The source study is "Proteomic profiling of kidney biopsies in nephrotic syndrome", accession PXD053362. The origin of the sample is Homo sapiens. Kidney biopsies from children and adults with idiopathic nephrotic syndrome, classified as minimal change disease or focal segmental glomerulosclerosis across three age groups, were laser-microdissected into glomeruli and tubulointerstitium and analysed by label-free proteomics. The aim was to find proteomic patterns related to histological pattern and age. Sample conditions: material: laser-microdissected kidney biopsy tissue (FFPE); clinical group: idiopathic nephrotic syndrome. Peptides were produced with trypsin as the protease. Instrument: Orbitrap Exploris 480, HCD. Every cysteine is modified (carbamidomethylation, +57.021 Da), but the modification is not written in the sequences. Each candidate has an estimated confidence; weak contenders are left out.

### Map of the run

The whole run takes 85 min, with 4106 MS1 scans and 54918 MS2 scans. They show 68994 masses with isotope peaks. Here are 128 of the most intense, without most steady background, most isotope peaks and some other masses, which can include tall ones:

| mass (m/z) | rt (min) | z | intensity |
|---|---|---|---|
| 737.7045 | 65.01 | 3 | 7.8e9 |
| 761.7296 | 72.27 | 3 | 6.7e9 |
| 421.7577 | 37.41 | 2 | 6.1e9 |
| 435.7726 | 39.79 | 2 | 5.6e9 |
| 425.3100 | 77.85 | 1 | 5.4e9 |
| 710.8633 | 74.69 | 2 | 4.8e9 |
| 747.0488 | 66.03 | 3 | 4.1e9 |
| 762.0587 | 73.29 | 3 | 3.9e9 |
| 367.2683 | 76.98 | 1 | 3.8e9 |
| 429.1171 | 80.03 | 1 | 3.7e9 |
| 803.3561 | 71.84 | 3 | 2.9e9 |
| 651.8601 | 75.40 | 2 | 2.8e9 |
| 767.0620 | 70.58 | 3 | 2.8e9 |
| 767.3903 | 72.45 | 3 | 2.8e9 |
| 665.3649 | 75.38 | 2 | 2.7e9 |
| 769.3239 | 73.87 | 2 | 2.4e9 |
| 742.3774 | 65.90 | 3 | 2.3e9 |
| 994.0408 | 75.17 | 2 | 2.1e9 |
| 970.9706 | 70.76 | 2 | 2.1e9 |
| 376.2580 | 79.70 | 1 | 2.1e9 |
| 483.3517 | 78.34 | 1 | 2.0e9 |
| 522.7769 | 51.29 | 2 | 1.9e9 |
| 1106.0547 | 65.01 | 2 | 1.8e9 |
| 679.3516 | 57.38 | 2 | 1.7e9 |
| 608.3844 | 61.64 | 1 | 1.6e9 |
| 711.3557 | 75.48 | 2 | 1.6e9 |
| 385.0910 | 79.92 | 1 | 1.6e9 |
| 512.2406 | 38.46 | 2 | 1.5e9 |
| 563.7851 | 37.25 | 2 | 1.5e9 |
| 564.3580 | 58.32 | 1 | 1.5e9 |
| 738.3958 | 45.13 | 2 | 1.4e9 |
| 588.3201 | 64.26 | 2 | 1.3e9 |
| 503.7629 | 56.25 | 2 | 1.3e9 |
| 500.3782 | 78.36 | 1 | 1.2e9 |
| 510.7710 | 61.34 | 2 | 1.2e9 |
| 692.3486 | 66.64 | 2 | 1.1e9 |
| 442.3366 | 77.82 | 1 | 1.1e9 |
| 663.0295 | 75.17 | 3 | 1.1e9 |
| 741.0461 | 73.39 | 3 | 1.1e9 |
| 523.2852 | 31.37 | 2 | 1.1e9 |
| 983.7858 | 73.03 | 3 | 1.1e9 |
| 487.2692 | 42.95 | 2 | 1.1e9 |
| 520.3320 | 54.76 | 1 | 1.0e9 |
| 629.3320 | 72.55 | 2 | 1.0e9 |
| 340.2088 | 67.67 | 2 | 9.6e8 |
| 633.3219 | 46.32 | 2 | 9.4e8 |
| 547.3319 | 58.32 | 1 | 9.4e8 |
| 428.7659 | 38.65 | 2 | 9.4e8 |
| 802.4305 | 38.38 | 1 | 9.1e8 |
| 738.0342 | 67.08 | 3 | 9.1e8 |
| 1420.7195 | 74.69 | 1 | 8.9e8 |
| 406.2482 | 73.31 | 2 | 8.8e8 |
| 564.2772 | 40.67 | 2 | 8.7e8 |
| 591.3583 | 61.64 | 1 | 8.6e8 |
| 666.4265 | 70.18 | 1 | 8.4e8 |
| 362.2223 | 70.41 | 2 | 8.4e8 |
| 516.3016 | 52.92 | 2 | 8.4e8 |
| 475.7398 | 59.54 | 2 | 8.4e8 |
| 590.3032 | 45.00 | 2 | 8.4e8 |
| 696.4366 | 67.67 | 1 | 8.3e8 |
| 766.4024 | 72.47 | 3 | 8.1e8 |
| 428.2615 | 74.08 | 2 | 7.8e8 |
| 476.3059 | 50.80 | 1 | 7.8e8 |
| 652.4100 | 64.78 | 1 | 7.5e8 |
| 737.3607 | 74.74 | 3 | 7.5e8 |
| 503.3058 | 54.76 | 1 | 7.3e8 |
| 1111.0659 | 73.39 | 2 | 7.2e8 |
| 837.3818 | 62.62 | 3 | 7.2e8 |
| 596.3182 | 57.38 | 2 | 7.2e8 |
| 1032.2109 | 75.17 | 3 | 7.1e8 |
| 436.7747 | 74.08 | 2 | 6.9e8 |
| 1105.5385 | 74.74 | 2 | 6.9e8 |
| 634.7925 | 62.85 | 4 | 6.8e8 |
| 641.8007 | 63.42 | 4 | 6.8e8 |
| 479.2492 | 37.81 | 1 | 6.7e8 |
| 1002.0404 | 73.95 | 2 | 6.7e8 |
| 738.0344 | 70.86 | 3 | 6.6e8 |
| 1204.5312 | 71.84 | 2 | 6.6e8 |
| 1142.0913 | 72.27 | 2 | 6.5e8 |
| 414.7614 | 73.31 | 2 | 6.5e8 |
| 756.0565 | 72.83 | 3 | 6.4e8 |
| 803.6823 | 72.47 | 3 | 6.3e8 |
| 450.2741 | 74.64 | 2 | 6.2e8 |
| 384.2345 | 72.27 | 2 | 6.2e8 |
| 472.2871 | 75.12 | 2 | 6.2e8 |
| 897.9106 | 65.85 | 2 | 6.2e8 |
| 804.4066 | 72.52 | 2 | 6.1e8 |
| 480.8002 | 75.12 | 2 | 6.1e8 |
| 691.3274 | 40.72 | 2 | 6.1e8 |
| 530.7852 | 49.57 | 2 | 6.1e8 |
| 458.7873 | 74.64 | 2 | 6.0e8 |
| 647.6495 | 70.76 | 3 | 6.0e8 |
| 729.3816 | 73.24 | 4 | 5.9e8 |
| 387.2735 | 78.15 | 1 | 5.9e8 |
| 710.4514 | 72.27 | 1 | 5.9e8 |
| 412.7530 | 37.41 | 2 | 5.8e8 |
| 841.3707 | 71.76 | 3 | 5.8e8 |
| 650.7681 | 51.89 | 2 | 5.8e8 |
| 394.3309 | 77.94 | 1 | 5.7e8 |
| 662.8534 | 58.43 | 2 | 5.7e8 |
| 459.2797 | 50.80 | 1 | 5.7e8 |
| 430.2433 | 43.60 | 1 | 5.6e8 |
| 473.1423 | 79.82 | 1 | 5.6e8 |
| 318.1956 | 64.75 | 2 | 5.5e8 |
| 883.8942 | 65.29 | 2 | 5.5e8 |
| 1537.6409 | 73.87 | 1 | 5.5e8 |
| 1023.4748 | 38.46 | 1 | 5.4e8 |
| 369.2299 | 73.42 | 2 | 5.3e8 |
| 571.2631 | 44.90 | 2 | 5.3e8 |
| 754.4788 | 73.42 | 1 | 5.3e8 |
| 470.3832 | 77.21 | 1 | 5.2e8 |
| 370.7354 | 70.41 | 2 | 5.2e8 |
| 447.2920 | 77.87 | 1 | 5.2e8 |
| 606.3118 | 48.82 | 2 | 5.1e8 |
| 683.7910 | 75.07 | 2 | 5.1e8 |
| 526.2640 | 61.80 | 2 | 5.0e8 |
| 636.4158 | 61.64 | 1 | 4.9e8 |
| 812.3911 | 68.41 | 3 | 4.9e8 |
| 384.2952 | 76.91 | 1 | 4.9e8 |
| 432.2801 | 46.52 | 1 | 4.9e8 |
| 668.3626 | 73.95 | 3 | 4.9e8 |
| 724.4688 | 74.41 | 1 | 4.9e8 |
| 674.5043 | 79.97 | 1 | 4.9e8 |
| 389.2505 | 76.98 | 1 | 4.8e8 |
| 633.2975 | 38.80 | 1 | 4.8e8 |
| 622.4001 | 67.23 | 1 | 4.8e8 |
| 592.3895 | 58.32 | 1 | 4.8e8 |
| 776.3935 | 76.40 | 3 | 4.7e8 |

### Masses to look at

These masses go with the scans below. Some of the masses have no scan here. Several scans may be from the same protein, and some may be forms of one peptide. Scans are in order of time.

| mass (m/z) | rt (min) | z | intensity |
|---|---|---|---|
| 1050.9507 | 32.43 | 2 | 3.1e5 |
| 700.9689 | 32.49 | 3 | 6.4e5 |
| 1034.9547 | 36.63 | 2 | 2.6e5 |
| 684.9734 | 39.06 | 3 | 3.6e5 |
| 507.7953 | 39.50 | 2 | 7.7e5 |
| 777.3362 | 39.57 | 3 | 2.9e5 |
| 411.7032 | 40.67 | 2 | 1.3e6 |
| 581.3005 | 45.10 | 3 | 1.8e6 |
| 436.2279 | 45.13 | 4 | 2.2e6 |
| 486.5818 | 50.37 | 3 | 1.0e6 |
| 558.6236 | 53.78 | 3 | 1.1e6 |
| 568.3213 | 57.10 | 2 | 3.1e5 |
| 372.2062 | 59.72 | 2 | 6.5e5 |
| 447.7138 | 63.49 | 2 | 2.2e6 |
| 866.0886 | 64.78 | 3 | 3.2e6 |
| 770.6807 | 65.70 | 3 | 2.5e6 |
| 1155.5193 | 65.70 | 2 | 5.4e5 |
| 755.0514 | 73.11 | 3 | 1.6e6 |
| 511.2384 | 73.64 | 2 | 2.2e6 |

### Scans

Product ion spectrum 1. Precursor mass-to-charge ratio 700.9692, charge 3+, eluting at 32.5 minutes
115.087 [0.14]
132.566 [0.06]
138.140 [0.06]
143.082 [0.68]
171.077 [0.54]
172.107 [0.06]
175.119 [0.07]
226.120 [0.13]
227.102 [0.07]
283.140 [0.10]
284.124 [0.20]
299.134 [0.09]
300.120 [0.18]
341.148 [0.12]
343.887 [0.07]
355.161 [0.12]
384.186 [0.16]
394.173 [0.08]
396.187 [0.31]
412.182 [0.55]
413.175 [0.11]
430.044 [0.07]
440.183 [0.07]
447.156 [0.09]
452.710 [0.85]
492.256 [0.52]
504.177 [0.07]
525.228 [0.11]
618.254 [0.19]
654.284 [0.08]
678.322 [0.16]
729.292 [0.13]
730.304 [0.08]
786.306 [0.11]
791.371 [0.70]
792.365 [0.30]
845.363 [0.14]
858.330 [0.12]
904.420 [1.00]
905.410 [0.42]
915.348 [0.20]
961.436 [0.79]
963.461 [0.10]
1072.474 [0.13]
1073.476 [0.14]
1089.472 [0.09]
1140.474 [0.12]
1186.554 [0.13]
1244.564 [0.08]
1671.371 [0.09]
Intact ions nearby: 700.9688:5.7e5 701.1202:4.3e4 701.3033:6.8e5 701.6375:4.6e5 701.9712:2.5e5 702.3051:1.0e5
Matched peaks: 143.082 [a2] | 171.077 [b2] | 175.119 [y1] | 226.120 [int(PQ)] | 227.102 [int(P(+15.99)P(+15.99))] | 283.140 [int(GPQ)] | 284.124 [b3] | 299.134 [int(QGP(+15.99))] | 300.120 [int(P(+15.99)GE)] | 341.148 [b4] | 355.161 [int(P(+15.99)P(+15.99)GA)] | 384.186 [a5] | 394.173 [b5-H2O] | 396.187 [y7++] | 412.182 [b5] | 447.156 [int(P(+15.99)GEM(+15.99))] | 452.710 [y8++] | 492.256 [y4] | 504.177 [int(P(+15.99)GEM(+15.99)G)] | 525.228 [b6] | 678.322 [y6] | 791.371 [y7] | 845.363 [y16++] | 858.330 [b9] | 904.420 [y8] | 915.348 [b10] | 961.436 [y9] | 1072.474 [y10-NH3] | 1073.476 [y10-NH3 isotope] | 1140.474 [b12] | 1186.554 [y11]
Best match: GP(+15.99)P(+15.99)GAP(+15.99)GEM(+15.99)GPQGP(+15.99)P(+15.99)GEP(+15.99)GFR
ID confidence: leaning

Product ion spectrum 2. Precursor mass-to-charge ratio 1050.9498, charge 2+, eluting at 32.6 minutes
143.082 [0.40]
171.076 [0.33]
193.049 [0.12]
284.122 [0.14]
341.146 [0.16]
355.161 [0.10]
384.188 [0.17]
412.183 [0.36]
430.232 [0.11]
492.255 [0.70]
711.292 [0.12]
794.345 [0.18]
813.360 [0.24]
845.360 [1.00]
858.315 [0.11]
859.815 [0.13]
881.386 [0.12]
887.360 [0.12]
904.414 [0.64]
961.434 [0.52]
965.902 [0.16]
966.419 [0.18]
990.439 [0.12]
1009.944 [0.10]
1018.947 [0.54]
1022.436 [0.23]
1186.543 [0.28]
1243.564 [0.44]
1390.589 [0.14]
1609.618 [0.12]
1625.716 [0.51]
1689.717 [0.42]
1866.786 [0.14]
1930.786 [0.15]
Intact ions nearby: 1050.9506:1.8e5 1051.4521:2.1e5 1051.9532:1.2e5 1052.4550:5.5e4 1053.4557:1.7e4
Matched peaks: 143.082 [a2] | 171.076 [b2] | 284.122 [b3] | 341.146 [b4] | 355.161 [int(P(+15.99)P(+15.99)GA)] | 384.188 [a5] | 412.183 [b5] | 492.255 [y4] | 711.292 [b8] | 813.360 [y16-CH4SO++] | 845.360 [y16++] | 858.315 [b9] | 904.414 [y8] | 961.434 [y9] | 965.902 [y19++] | 990.439 [y20-CH4SO++] | 1018.947 [precursor-CH4SO++] | 1022.436 [y20++] | 1186.543 [y11] | 1243.564 [y12] | 1390.589 [y13] | 1609.618 [b17] | 1625.716 [y16-CH4SO] | 1689.717 [y16] | 1930.786 [y19]
Best match: GP(+15.99)P(+15.99)GAP(+15.99)GEM(+15.99)GPQGP(+15.99)P(+15.99)GEP(+15.99)GFR
ID confidence: leaning

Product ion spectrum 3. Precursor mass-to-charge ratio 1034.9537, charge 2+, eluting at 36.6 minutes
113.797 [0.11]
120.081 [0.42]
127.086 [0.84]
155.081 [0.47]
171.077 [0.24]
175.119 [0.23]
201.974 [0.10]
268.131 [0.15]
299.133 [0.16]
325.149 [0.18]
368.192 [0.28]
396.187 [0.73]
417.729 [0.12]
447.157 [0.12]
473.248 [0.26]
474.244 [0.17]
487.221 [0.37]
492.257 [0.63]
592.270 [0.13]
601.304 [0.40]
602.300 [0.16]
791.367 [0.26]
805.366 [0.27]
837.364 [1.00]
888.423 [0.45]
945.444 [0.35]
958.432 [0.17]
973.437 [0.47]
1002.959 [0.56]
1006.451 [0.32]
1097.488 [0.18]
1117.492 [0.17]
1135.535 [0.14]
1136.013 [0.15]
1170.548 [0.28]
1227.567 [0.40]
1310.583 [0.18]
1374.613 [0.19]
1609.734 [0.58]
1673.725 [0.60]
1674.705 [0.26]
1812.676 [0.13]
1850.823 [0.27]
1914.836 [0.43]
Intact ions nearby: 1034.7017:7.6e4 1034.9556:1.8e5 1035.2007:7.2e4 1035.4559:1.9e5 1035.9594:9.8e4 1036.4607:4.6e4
Matched peaks: 120.081 [imm F] | 127.086 [a2] | 155.081 [b2] | 171.077 [int(P(+15.99)G)] | 175.119 [y1] | 268.131 [b3] | 299.133 [int(GAP(+15.99)G)] | 325.149 [b4] | 368.192 [a5] | 396.187 [b5] | 447.157 [int(P(+15.99)GEM(+15.99))] | 474.244 [y4-H2O] | 492.257 [y4] | 791.367 [y7] | 805.366 [y16-CH4SO++] | 837.364 [y16++] | 888.423 [y8] | 945.444 [y9] | 1002.959 [precursor-CH4SO++] | 1006.451 [y20++] | 1117.492 [b13-CH4SO] | 1170.548 [y11] | 1227.567 [y12] | 1374.613 [y13] | 1609.734 [y16-CH4SO] | 1673.725 [y16] | 1850.823 [y19-CH4SO] | 1914.836 [y19]
Best match: GPP(+15.99)GAP(+15.99)GEM(+15.99)GPQGPP(+15.99)GEP(+15.99)GFR
ID confidence: leaning

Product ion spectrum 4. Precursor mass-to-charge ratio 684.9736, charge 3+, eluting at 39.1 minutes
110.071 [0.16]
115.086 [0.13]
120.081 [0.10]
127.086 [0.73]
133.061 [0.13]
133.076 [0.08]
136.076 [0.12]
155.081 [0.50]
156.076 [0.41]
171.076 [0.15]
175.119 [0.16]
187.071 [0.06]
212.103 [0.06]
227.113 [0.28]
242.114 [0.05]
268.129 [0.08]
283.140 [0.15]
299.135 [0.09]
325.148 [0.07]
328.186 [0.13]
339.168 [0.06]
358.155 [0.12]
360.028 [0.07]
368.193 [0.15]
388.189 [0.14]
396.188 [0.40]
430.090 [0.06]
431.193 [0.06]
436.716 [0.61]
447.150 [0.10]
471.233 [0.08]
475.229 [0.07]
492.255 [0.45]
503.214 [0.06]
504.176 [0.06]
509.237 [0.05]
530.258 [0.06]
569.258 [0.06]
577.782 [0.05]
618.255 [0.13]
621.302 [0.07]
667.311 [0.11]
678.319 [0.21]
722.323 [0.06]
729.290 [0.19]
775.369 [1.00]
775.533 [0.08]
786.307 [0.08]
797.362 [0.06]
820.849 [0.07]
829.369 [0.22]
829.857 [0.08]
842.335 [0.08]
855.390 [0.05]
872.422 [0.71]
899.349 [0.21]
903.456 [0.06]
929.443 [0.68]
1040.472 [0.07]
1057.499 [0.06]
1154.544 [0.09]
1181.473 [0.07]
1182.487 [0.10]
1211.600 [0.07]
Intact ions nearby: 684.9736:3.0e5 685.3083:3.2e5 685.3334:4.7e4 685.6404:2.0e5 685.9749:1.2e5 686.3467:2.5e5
Matched peaks: 120.081 [imm F] | 127.086 [a2] | 155.081 [b2] | 171.076 [int(P(+15.99)G)] | 175.119 [y1] | 187.071 [int(GE)] | 242.114 [int(P(+15.99)GA)] | 268.129 [b3] | 283.140 [int(GPQ)] | 299.135 [int(GAP(+15.99)G)] | 325.148 [b4] | 339.168 [int(PP(+15.99)GA)] | 368.193 [a5] | 388.189 [y7++] | 396.188 [b5] | 436.716 [y8++] | 447.150 [int(P(+15.99)GEM(+15.99))] | 475.229 [y4-NH3] | 492.255 [y4] | 504.176 [int(P(+15.99)GEM(+15.99)G)] | 509.237 [b6] | 577.782 [y11++] | 621.302 [y5] | 678.319 [y6] | 775.369 [y7] | 797.362 [y16-CH4SO++] | 820.849 [y16-NH3++] | 829.369 [y16++] | 842.335 [b9] | 855.390 [y8-NH3] | 872.422 [y8] | 899.349 [b10] | 929.443 [y9] | 1040.472 [y10-NH3] | 1057.499 [y10] | 1154.544 [y11] | 1181.473 [b13] | 1211.600 [y12]
Best match: GPP(+15.99)GAP(+15.99)GEM(+15.99)GPQGPPGEP(+15.99)GFR
ID confidence: leaning
Could also be: GP(+15.99)PGAP(+15.99)GEM(+15.99)GPQGPPGEP(+15.99)GFR (doubtful)

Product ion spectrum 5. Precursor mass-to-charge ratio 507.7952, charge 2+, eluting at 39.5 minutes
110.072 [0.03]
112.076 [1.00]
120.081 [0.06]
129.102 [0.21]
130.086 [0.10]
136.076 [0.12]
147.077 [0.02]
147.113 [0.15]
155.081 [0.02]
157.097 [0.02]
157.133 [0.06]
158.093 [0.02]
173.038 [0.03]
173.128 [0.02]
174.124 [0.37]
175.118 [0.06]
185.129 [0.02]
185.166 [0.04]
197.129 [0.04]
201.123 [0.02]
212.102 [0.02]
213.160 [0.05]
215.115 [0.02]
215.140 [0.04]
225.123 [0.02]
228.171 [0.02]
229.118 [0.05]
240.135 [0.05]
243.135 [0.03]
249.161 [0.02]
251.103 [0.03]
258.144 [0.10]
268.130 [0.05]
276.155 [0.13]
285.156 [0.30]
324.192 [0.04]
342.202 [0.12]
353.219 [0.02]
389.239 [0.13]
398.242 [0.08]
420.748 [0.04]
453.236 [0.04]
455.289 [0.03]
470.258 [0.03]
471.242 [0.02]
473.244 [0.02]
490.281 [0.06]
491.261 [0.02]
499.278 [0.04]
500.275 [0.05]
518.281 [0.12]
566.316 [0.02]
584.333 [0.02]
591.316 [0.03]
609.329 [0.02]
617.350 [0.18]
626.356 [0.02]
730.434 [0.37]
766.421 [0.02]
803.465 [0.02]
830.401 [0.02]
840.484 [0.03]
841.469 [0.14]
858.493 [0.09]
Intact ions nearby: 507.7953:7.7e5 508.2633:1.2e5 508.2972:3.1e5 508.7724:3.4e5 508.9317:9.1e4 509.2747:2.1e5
Matched peaks: 129.102 [a1] | 130.086 [y1-NH3] | 147.113 [y1] | 185.166 [int(LV-CO)] | 201.123 [int(VE-CO)] | 213.160 [int(LV)] | 215.140 [int(EI-CO)] | 225.123 [int(EI-H2O)] | 229.118 [int(VE)] | 243.135 [int(EI)] | 249.161 [b4++] | 258.144 [y2-H2O] | 268.130 [b2-NH3] | 276.155 [y2] | 285.156 [b2] | 324.192 [int(LVE-H2O)] | 342.202 [int(LVE)] | 389.239 [y3] | 398.242 [b3] | 420.748 [y7-H2O++] | 455.289 [int(LVEI)] | 470.258 [int(QLVE)] | 471.242 [int(VEIE)] | 499.278 [precursor-NH3++] | 500.275 [y4-H2O] | 518.281 [y4] | 609.329 [b5-NH3] | 617.350 [y5] | 626.356 [b5] | 730.434 [y6] | 840.484 [y7-H2O] | 841.469 [y7-NH3] | 858.493 [y7]
Best match: K(+27.99)QLVEIEK
ID confidence: fairly confident
Could also be: (+27.99)-KQLVEIEK (doubtful)

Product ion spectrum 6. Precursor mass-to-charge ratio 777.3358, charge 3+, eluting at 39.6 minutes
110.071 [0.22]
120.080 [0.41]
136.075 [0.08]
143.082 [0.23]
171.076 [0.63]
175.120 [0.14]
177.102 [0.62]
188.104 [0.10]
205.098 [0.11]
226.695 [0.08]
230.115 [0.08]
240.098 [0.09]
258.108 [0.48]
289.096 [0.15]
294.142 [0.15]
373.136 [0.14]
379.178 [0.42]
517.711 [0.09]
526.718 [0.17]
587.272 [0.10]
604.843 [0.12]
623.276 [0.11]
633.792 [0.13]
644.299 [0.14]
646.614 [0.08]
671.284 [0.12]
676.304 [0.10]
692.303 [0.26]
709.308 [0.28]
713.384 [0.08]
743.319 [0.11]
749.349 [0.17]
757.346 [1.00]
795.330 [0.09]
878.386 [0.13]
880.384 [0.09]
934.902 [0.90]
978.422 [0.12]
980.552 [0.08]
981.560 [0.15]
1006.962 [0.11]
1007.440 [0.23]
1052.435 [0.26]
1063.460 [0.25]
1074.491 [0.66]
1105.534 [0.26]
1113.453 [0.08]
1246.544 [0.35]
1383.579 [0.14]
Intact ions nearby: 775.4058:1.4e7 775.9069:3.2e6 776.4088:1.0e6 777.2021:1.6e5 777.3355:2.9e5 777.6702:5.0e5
Matched peaks: 110.071 [imm H] | 120.080 [imm F] | 143.082 [int(P(+15.99)G-CO)] | 171.076 [int(P(+15.99)G)] | 175.120 [y1] | 177.102 [a2] | 205.098 [b2] | 240.098 [int(P(+15.99)GS-H2O)] | 258.108 [int(P(+15.99)GS)] | 294.142 [y5++] | 373.136 [int(P(+15.99)GSD)] | 379.178 [y7++] | 587.272 [y5] | 623.276 [int(P(+15.99)GSDIH)] | 644.299 [y6] | 692.303 [y13++] | 709.308 [y21+++] | 757.346 [y7] | 878.386 [y17++] | 934.902 [y18++] | 978.422 [y19++] | 1063.460 [y21++] | 1074.491 [y10] | 1246.544 [y12] | 1383.579 [y13]
Best match: GFP(+15.99)GSP(+15.99)GSDIHGDP(+15.99)GFP(+15.99)GP(+15.99)P(+15.99)GER
ID confidence: leaning

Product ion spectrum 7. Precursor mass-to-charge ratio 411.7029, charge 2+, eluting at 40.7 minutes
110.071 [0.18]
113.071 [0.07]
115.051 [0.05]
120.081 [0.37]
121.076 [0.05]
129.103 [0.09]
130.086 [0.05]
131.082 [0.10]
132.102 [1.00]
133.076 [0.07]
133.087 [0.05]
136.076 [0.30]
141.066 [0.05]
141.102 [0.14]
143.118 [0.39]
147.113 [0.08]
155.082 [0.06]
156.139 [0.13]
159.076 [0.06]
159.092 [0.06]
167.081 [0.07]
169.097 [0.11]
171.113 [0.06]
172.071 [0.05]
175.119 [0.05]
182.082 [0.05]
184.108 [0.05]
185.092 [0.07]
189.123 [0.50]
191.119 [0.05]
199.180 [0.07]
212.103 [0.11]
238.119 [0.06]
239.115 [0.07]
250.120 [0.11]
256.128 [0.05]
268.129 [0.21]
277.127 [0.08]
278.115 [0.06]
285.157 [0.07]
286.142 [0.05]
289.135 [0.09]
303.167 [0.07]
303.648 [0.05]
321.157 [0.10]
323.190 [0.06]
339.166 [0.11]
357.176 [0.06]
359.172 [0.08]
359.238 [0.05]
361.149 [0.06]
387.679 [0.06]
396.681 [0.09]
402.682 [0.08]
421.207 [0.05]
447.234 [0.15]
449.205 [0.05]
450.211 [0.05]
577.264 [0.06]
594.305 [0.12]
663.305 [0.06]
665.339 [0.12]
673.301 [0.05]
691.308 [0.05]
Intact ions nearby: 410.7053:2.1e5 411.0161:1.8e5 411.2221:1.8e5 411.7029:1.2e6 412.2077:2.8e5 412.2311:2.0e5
Matched peaks: 132.102 [y1] | 136.076 [imm Y] | 141.102 [a2] | 169.097 [b2] | 171.113 [y2-H2O] | 172.071 [int(GGG)] | 189.123 [y2] | 238.119 [b3-H2O] | 256.128 [b3] | 268.129 [int(PST-H2O)] | 278.115 [int(YGG)] | 285.157 [y4-H2O] | 286.142 [int(PST)] | 303.167 [y4] | 339.166 [b4-H2O] | 357.176 [b4] | 449.205 [int(PSTY)] | 577.264 [b6] | 663.305 [a8] | 673.301 [b8-H2O] | 691.308 [b8]
Best match: APSTYGGGL
ID confidence: confident

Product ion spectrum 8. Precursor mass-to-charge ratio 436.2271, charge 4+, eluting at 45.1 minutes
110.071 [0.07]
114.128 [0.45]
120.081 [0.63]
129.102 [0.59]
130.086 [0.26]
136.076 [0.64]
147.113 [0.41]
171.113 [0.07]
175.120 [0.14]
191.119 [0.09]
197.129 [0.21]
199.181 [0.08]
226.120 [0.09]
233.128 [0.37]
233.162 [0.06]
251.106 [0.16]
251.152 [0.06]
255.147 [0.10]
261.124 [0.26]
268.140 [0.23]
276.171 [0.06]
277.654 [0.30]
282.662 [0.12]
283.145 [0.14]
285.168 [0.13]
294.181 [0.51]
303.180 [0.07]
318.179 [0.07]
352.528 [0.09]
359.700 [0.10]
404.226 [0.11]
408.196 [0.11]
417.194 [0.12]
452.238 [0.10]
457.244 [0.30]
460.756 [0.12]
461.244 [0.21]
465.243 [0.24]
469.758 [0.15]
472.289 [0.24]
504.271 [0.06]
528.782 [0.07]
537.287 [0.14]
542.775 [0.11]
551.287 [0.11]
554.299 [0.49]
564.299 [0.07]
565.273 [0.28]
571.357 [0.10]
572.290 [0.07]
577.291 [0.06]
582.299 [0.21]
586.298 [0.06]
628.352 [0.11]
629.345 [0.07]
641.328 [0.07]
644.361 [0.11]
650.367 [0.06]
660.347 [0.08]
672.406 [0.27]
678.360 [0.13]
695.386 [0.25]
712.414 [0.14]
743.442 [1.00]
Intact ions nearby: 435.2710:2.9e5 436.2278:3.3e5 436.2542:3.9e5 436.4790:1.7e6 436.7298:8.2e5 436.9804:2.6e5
Matched peaks: 120.081 [imm F] | 129.102 [y1-H2O] | 130.086 [y1-NH3] | 136.076 [imm Y] | 147.113 [y1] | 233.128 [int(PY-CO)] | 251.106 [int(YS)] | 261.124 [int(PY)] | 268.140 [b2-NH3] | 276.171 [y2-H2O] | 277.654 [y4++] | 283.145 [b5-NH3++] | 285.168 [b2] | 294.181 [y2] | 408.196 [int(PYF)] | 457.244 [y3] | 460.756 [b8-H2O++] | 461.244 [b8-NH3++] | 469.758 [b8++] | 542.775 [b9-NH3++] | 551.287 [b9++] | 554.299 [y4] | 564.299 [b5-H2O] | 565.273 [b5-NH3] | 572.290 [y9-NH3++] | 582.299 [b5] | 586.298 [b10-NH3++] | 641.328 [y5] | 678.360 [b6-NH3] | 695.386 [b6]
Best match: QRPAEIKDYSPYFK
ID confidence: confident

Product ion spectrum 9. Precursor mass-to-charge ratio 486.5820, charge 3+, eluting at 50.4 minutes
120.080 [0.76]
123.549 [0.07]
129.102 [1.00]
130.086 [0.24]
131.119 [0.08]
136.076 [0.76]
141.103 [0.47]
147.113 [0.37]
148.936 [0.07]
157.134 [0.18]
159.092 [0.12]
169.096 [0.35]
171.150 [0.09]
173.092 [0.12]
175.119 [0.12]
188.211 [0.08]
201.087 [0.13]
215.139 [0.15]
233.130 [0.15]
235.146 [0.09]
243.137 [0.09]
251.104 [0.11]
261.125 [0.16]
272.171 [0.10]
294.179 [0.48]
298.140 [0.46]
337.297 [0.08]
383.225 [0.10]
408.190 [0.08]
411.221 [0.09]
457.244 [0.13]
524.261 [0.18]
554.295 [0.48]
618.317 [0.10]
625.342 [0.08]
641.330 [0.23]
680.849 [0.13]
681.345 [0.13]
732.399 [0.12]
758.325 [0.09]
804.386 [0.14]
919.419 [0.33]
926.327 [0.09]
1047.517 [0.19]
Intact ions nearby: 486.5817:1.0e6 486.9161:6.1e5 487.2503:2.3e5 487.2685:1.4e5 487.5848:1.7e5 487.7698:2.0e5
Against scan 8, this peptide measures about 284.16 Da lighter. The peaks in common include that scan's y1, y2, y3, y4 and y5. Moved by the same mass: scan 8's b5 to 298.140 (b3 here), b6 to 411.221 (b4 here).
Matched peaks: 120.080 [imm F] | 129.102 [y1-H2O] | 130.086 [y1-NH3] | 136.076 [imm Y] | 141.103 [a2] | 147.113 [y1] | 169.096 [b2] | 173.092 [int(AE-CO)] | 201.087 [int(AE)] | 233.130 [int(PY-CO)] | 251.104 [int(YS)] | 261.125 [int(PY)] | 294.179 [y2] | 298.140 [b3] | 408.190 [int(PYF)] | 411.221 [b4] | 457.244 [y3] | 524.261 [y8++] | 554.295 [y4] | 641.330 [y5] | 680.849 [y11++] | 681.345 [y11++ isotope] | 804.386 [y6] | 919.419 [y7] | 1047.517 [y8]
Best match: PAEIKDYSPYFK
ID confidence: confident

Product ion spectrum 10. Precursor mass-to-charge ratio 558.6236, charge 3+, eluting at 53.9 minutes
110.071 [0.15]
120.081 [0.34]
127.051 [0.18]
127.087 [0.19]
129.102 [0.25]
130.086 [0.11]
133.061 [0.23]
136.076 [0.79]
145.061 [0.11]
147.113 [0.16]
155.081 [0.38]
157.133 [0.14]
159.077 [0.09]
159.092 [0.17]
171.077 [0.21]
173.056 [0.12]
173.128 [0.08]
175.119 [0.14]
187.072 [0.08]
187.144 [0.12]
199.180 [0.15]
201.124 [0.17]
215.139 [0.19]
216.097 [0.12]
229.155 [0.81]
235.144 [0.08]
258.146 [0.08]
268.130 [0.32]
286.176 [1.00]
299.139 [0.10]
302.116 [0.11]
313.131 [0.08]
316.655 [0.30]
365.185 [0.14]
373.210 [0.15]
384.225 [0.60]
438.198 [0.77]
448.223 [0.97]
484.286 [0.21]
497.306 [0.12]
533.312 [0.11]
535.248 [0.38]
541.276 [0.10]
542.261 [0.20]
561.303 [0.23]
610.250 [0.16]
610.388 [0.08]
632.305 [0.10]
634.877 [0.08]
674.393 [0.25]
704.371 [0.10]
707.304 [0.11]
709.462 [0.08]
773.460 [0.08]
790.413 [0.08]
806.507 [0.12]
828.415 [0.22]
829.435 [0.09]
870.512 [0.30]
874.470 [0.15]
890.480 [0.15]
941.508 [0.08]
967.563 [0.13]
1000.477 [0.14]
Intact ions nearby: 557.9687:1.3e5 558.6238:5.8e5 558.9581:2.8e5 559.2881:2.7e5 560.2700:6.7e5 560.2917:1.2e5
Matched peaks: 129.102 [y1-H2O] | 130.086 [y1-NH3] | 145.061 [a2] | 147.113 [y1] | 173.056 [b2] | 268.130 [int(P(+15.99)GP)] | 302.116 [int(P(+15.99)GM)] | 365.185 [int(PP(+15.99)GP)] | 438.198 [int(P(+15.99)GPP(+15.99)G)] | 448.223 [y4] | 484.286 [y9++] | 535.248 [int(P(+15.99)GPP(+15.99)GP)] | 561.303 [y5] | 610.250 [b7] | 674.393 [y6] | 707.304 [b8] | 773.460 [y7] | 870.512 [y8] | 967.563 [y9] | 1000.477 [b11]
Best match: GDP(+15.99)GPP(+15.99)GPPPVILP(+15.99)GMK
ID confidence: tentative
Could also be: GDP(+15.99)GPP(+15.99)GPPPVILPGM(+15.99)K (doubtful)

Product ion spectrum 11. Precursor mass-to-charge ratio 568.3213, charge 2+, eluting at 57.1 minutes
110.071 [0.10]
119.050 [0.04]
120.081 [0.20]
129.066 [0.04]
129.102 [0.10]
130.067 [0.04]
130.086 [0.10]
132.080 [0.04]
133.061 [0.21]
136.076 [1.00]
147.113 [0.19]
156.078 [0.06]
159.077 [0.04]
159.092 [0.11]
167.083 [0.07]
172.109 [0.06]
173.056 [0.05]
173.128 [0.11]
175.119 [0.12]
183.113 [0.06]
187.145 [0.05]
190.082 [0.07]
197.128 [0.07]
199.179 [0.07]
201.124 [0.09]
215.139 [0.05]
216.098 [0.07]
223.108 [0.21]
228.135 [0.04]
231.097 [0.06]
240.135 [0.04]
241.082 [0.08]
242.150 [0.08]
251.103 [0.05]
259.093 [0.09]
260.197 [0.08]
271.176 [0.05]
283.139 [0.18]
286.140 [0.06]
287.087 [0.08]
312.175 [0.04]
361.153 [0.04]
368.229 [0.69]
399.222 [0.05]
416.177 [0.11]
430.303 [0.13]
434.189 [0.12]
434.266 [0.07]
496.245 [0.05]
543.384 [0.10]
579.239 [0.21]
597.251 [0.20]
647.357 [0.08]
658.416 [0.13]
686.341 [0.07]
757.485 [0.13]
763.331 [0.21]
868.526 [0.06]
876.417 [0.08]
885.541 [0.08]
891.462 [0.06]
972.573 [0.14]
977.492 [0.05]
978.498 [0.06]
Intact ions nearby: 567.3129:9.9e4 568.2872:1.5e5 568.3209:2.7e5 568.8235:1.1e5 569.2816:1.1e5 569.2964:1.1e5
Matched peaks: 129.102 [y1-H2O] | 130.086 [y1-NH3] | 136.076 [imm Y] | 147.113 [y1] | 223.108 [a2] | 251.103 [b2] | 260.197 [y2] | 286.140 [int(DIG)] | 361.153 [b3-H2O] | 399.222 [int(DIGL)] | 430.303 [y4] | 434.266 [y8-H2O++] | 543.384 [y5] | 658.416 [y6] | 757.485 [y7] | 868.526 [y8-NH3] | 885.541 [y8] | 972.573 [y9]
Best match: YSQVDIGLIK
ID confidence: confident

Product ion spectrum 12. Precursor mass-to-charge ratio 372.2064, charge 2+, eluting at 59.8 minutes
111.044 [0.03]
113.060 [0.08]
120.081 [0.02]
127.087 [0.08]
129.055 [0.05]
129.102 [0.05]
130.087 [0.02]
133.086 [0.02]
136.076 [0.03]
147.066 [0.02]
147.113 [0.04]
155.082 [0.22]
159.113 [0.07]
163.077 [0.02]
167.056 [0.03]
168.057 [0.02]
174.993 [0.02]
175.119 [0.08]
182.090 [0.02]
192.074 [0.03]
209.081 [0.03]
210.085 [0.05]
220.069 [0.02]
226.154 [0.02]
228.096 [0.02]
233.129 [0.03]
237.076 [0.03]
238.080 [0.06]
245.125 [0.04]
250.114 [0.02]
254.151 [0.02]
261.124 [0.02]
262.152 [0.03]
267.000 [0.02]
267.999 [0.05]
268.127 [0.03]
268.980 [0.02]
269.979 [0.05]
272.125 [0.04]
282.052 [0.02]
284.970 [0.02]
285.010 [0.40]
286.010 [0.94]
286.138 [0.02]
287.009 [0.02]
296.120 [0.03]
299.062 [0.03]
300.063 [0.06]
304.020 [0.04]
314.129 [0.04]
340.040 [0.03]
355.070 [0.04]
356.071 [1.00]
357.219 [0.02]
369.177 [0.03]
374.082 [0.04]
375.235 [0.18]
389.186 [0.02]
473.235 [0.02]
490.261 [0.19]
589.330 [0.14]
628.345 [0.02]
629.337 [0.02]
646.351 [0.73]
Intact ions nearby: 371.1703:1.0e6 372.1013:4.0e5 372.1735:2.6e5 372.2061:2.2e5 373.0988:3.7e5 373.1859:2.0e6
Matched peaks: 127.087 [a2] | 155.082 [b2] | 175.119 [y1] | 226.154 [a3] | 245.125 [y2-NH3] | 254.151 [b3] | 262.152 [y2] | 272.125 [int(GVD)] | 369.177 [b4] | 375.235 [y3] | 473.235 [y4-NH3] | 490.261 [y4] | 589.330 [y5] | 628.345 [y6-H2O] | 646.351 [y6]
Best match: PGVDLSR
ID confidence: confident

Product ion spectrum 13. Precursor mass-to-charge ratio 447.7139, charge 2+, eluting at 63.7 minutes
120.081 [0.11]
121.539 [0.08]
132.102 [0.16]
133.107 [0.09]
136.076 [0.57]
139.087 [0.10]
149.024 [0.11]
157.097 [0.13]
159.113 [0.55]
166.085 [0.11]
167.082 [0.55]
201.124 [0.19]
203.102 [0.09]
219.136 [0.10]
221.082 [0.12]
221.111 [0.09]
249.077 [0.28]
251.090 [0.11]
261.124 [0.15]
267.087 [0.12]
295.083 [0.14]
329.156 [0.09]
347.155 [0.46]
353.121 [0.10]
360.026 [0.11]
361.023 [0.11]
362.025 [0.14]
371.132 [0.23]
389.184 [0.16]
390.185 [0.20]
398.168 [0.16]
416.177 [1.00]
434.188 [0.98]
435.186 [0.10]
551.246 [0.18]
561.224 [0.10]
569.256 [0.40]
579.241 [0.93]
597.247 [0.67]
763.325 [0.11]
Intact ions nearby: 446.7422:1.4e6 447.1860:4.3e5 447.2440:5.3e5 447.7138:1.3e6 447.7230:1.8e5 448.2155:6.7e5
Matched peaks: 132.102 [y1] | 136.076 [imm Y] | 201.124 [y2-H2O] | 203.102 [a2] | 219.136 [y2] | 389.184 [int(QYP)] | 398.168 [b4-H2O] | 416.177 [b4] | 551.246 [a5] | 579.241 [b5] | 763.325 [b7]
Best match: TEGQYPSI
ID confidence: fairly confident

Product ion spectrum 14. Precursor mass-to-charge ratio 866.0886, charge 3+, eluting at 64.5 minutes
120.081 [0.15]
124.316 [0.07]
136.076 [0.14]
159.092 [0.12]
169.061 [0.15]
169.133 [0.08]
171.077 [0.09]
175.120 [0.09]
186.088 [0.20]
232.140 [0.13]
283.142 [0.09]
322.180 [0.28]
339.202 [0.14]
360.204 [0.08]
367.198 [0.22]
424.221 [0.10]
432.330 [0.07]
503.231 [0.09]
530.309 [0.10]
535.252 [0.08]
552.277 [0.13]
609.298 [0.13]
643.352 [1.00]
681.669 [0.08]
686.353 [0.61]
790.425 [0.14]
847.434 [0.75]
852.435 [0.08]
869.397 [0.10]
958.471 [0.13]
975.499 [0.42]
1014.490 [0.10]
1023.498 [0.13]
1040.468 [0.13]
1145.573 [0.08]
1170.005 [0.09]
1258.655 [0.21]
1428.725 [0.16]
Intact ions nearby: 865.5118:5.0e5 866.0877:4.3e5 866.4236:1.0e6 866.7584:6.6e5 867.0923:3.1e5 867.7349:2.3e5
Matched peaks: 120.081 [imm F] | 136.076 [imm Y] | 169.061 [b2-NH3] | 171.077 [int(P(+15.99)G)] | 175.120 [y1] | 186.088 [b2] | 232.140 [y2] | 283.142 [int(GPQ)] | 322.180 [y6++] | 360.204 [y3] | 367.198 [int(P(+15.99)GPV)] | 424.221 [y8++] | 530.309 [y5] | 535.252 [b6-NH3] | 552.277 [b6] | 609.298 [b7] | 643.352 [y6] | 686.353 [y13++] | 790.425 [y7] | 847.434 [y8] | 958.471 [y9-NH3] | 975.499 [y9] | 1014.490 [y20-NH3++] | 1258.655 [y12] | 1428.725 [y14]
Best match: GQP(+15.99)GPVGPQGYNGP(+15.99)P(+15.99)GLQGFP(+15.99)GLQGR
ID confidence: leaning
Could also be: GQPGP(+15.99)VGPQGYNGP(+15.99)P(+15.99)GLQGFP(+15.99)GLQGR (doubtful)

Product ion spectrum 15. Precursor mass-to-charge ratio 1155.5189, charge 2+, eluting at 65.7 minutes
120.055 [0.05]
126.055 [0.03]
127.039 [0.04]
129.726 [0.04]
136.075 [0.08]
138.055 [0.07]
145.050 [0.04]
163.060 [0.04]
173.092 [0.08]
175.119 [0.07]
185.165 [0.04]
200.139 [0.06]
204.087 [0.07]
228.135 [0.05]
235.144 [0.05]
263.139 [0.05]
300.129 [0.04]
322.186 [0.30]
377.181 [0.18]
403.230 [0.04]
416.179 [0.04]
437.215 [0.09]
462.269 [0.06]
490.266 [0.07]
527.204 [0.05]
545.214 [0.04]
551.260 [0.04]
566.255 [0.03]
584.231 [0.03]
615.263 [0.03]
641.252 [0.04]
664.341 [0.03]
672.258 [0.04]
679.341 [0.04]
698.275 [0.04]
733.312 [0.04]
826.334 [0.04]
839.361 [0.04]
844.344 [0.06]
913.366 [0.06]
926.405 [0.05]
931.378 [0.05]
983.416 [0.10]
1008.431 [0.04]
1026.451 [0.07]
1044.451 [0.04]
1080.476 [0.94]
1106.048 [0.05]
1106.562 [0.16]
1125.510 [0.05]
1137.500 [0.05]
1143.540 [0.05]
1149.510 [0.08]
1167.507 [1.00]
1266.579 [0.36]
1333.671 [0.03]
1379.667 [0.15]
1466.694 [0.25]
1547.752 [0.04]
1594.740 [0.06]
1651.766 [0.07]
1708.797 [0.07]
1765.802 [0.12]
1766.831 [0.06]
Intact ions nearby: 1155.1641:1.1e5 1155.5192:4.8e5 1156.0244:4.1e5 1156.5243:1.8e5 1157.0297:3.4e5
Matched peaks: 173.092 [b2] | 175.119 [y1] | 300.129 [int(GGGQ)] | 322.186 [y2] | 416.179 [b5] | 437.215 [y3] | 527.204 [b6-H2O] | 545.214 [b6] | 566.255 [y4] | 584.231 [b7-H2O] | 641.252 [b8-H2O] | 679.341 [y5] | 698.275 [b9-H2O] | 826.334 [b10-H2O] | 839.361 [y6] | 844.344 [b10] | 913.366 [b11-H2O] | 926.405 [y7] | 931.378 [b11] | 983.416 [y8] | 1026.451 [b12-H2O] | 1044.451 [b12] | 1080.476 [y9] | 1125.510 [b13-H2O] | 1143.540 [b13] | 1149.510 [y10-H2O] | 1167.507 [y10] | 1266.579 [y11] | 1379.667 [y12] | 1466.694 [y13] | 1594.740 [y14] | 1651.766 [y15] | 1708.797 [y16] | 1765.802 [y17]
Best match: TAAGDEGGGQSLVSPGSCLEDFR
ID confidence: confident

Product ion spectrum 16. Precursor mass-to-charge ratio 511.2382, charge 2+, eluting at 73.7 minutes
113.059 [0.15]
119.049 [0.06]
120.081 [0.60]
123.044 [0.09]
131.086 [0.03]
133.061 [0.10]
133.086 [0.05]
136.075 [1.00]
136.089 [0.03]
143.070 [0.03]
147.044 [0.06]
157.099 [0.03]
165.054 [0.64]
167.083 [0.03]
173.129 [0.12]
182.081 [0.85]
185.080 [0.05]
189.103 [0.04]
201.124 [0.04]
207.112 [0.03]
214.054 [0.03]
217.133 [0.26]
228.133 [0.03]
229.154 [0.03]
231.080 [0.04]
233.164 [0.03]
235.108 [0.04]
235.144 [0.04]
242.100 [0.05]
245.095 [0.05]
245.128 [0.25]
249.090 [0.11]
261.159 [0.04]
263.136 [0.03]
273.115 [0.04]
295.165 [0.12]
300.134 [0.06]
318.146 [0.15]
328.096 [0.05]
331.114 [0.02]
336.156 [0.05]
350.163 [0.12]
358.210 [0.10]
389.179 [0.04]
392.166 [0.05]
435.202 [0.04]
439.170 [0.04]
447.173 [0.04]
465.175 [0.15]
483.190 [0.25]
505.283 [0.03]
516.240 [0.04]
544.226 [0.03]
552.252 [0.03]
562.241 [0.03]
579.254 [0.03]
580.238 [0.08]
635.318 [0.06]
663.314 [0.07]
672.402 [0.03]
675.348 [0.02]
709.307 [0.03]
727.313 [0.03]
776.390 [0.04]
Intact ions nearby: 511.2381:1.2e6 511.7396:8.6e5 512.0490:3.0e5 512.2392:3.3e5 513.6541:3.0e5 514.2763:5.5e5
Matched peaks: 120.081 [imm F] | 136.075 [imm Y] | 182.081 [y1] | 207.112 [a2] | 217.133 [int(PF-CO)] | 231.080 [int(TM(+15.99)-H2O)] | 233.164 [int(FL-CO)] | 235.108 [b2] | 245.095 [int(M(+15.99)P)] | 245.128 [int(PF)] | 249.090 [int(TM(+15.99))] | 261.159 [int(FL)] | 295.165 [y2] | 318.146 [b3-H2O] | 336.156 [b3] | 358.210 [int(PFL)] | 392.166 [int(M(+15.99)PF)] | 465.175 [b4-H2O] | 483.190 [b4] | 552.252 [a5] | 562.241 [b5-H2O] | 580.238 [b5] | 663.314 [b6-CH4SO] | 709.307 [b6-H2O] | 727.313 [b6]
Best match: FSTM(+15.99)PFLY
ID confidence: fairly confident
Could also be: FSTM(+15.99)PFIY (doubtful)

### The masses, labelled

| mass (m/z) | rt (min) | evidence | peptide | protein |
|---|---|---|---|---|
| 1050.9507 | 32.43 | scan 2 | GP(+15.99)P(+15.99)GAP(+15.99)GEM(+15.99)GPQGP(+15.99)P(+15.99)GEP(+15.99)GFR (uncertain) | COL4A2, if the peptide is right |
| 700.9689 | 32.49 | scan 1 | GP(+15.99)P(+15.99)GAP(+15.99)GEM(+15.99)GPQGP(+15.99)P(+15.99)GEP(+15.99)GFR (uncertain) | COL4A2, if the peptide is right |
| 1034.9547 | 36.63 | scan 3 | GPP(+15.99)GAP(+15.99)GEM(+15.99)GPQGPP(+15.99)GEP(+15.99)GFR (uncertain) | COL4A2, if the peptide is right |
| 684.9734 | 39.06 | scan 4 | GPP(+15.99)GAP(+15.99)GEM(+15.99)GPQGPPGEP(+15.99)GFR (uncertain) | COL4A2, if the peptide is right |
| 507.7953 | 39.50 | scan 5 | K(+27.99)QLVEIEK (site uncertain) | HP (or a close relative) |
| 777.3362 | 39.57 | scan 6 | GFP(+15.99)GSP(+15.99)GSDIHGDP(+15.99)GFP(+15.99)GP(+15.99)P(+15.99)GER (uncertain) | COL4A2, if the peptide is right |
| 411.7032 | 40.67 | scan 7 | APSTYGGGL | KRT14 (or a close relative), a contaminant |
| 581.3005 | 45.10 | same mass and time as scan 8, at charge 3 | QRPAEIKDYSPYFK | KRT14 (or a close relative), a contaminant |
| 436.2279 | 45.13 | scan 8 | QRPAEIKDYSPYFK | KRT14 (or a close relative), a contaminant |
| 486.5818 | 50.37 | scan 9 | PAEIKDYSPYFK | KRT14 (or a close relative), a contaminant |
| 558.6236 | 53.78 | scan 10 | GDP(+15.99)GPP(+15.99)GPPPVILP(+15.99)GMK (uncertain) | COL4A2, if the peptide is right |
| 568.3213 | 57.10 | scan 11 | YSQVDIGLIK | HP |
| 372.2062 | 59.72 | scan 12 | PGVDLSR | KRT14 (or a close relative), a contaminant |
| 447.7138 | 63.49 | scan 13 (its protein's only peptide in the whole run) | TEGQYPSI | PARP4 (rests on one peptide) |
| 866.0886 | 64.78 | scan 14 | GQP(+15.99)GPVGPQGYNGP(+15.99)P(+15.99)GLQGFP(+15.99)GLQGR (uncertain) | COL4A2, if the peptide is right |
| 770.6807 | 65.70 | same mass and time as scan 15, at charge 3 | TAAGDEGGGQSLVSPGSCLEDFR | COL4A2 |
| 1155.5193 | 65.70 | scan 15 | TAAGDEGGGQSLVSPGSCLEDFR | COL4A2 |
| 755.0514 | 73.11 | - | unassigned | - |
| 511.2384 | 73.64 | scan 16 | FSTM(+15.99)PFLY | COL4A2 (or a close relative) |

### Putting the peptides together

- Scans 5 and 11: 2 peptides of Haptoglobin (HP, P00738). These scans cover residues 228-235 and 242-251 of its 406 residues. 1 of the peptides could also come from a close relative.
- Scans 7, 8, 9 and 12: 4 peptides of Keratin, type I cytoskeletal 14 (KRT14, P02533), a common contaminant. These scans cover residues 42-50, 154-167 and 276-282 of its 472 residues. 2 of the peptides could also come from a close relative.
- Scans 15 and 16: 2 peptides of Collagen alpha-2(IV) chain (COL4A2, P08572). These scans cover residues 1541-1548 and 1629-1651 of its 1712 residues. 1 of the peptides could also come from a close relative. Scans 1, 2, 3, 4, 6, 10 and 14 may belong here too.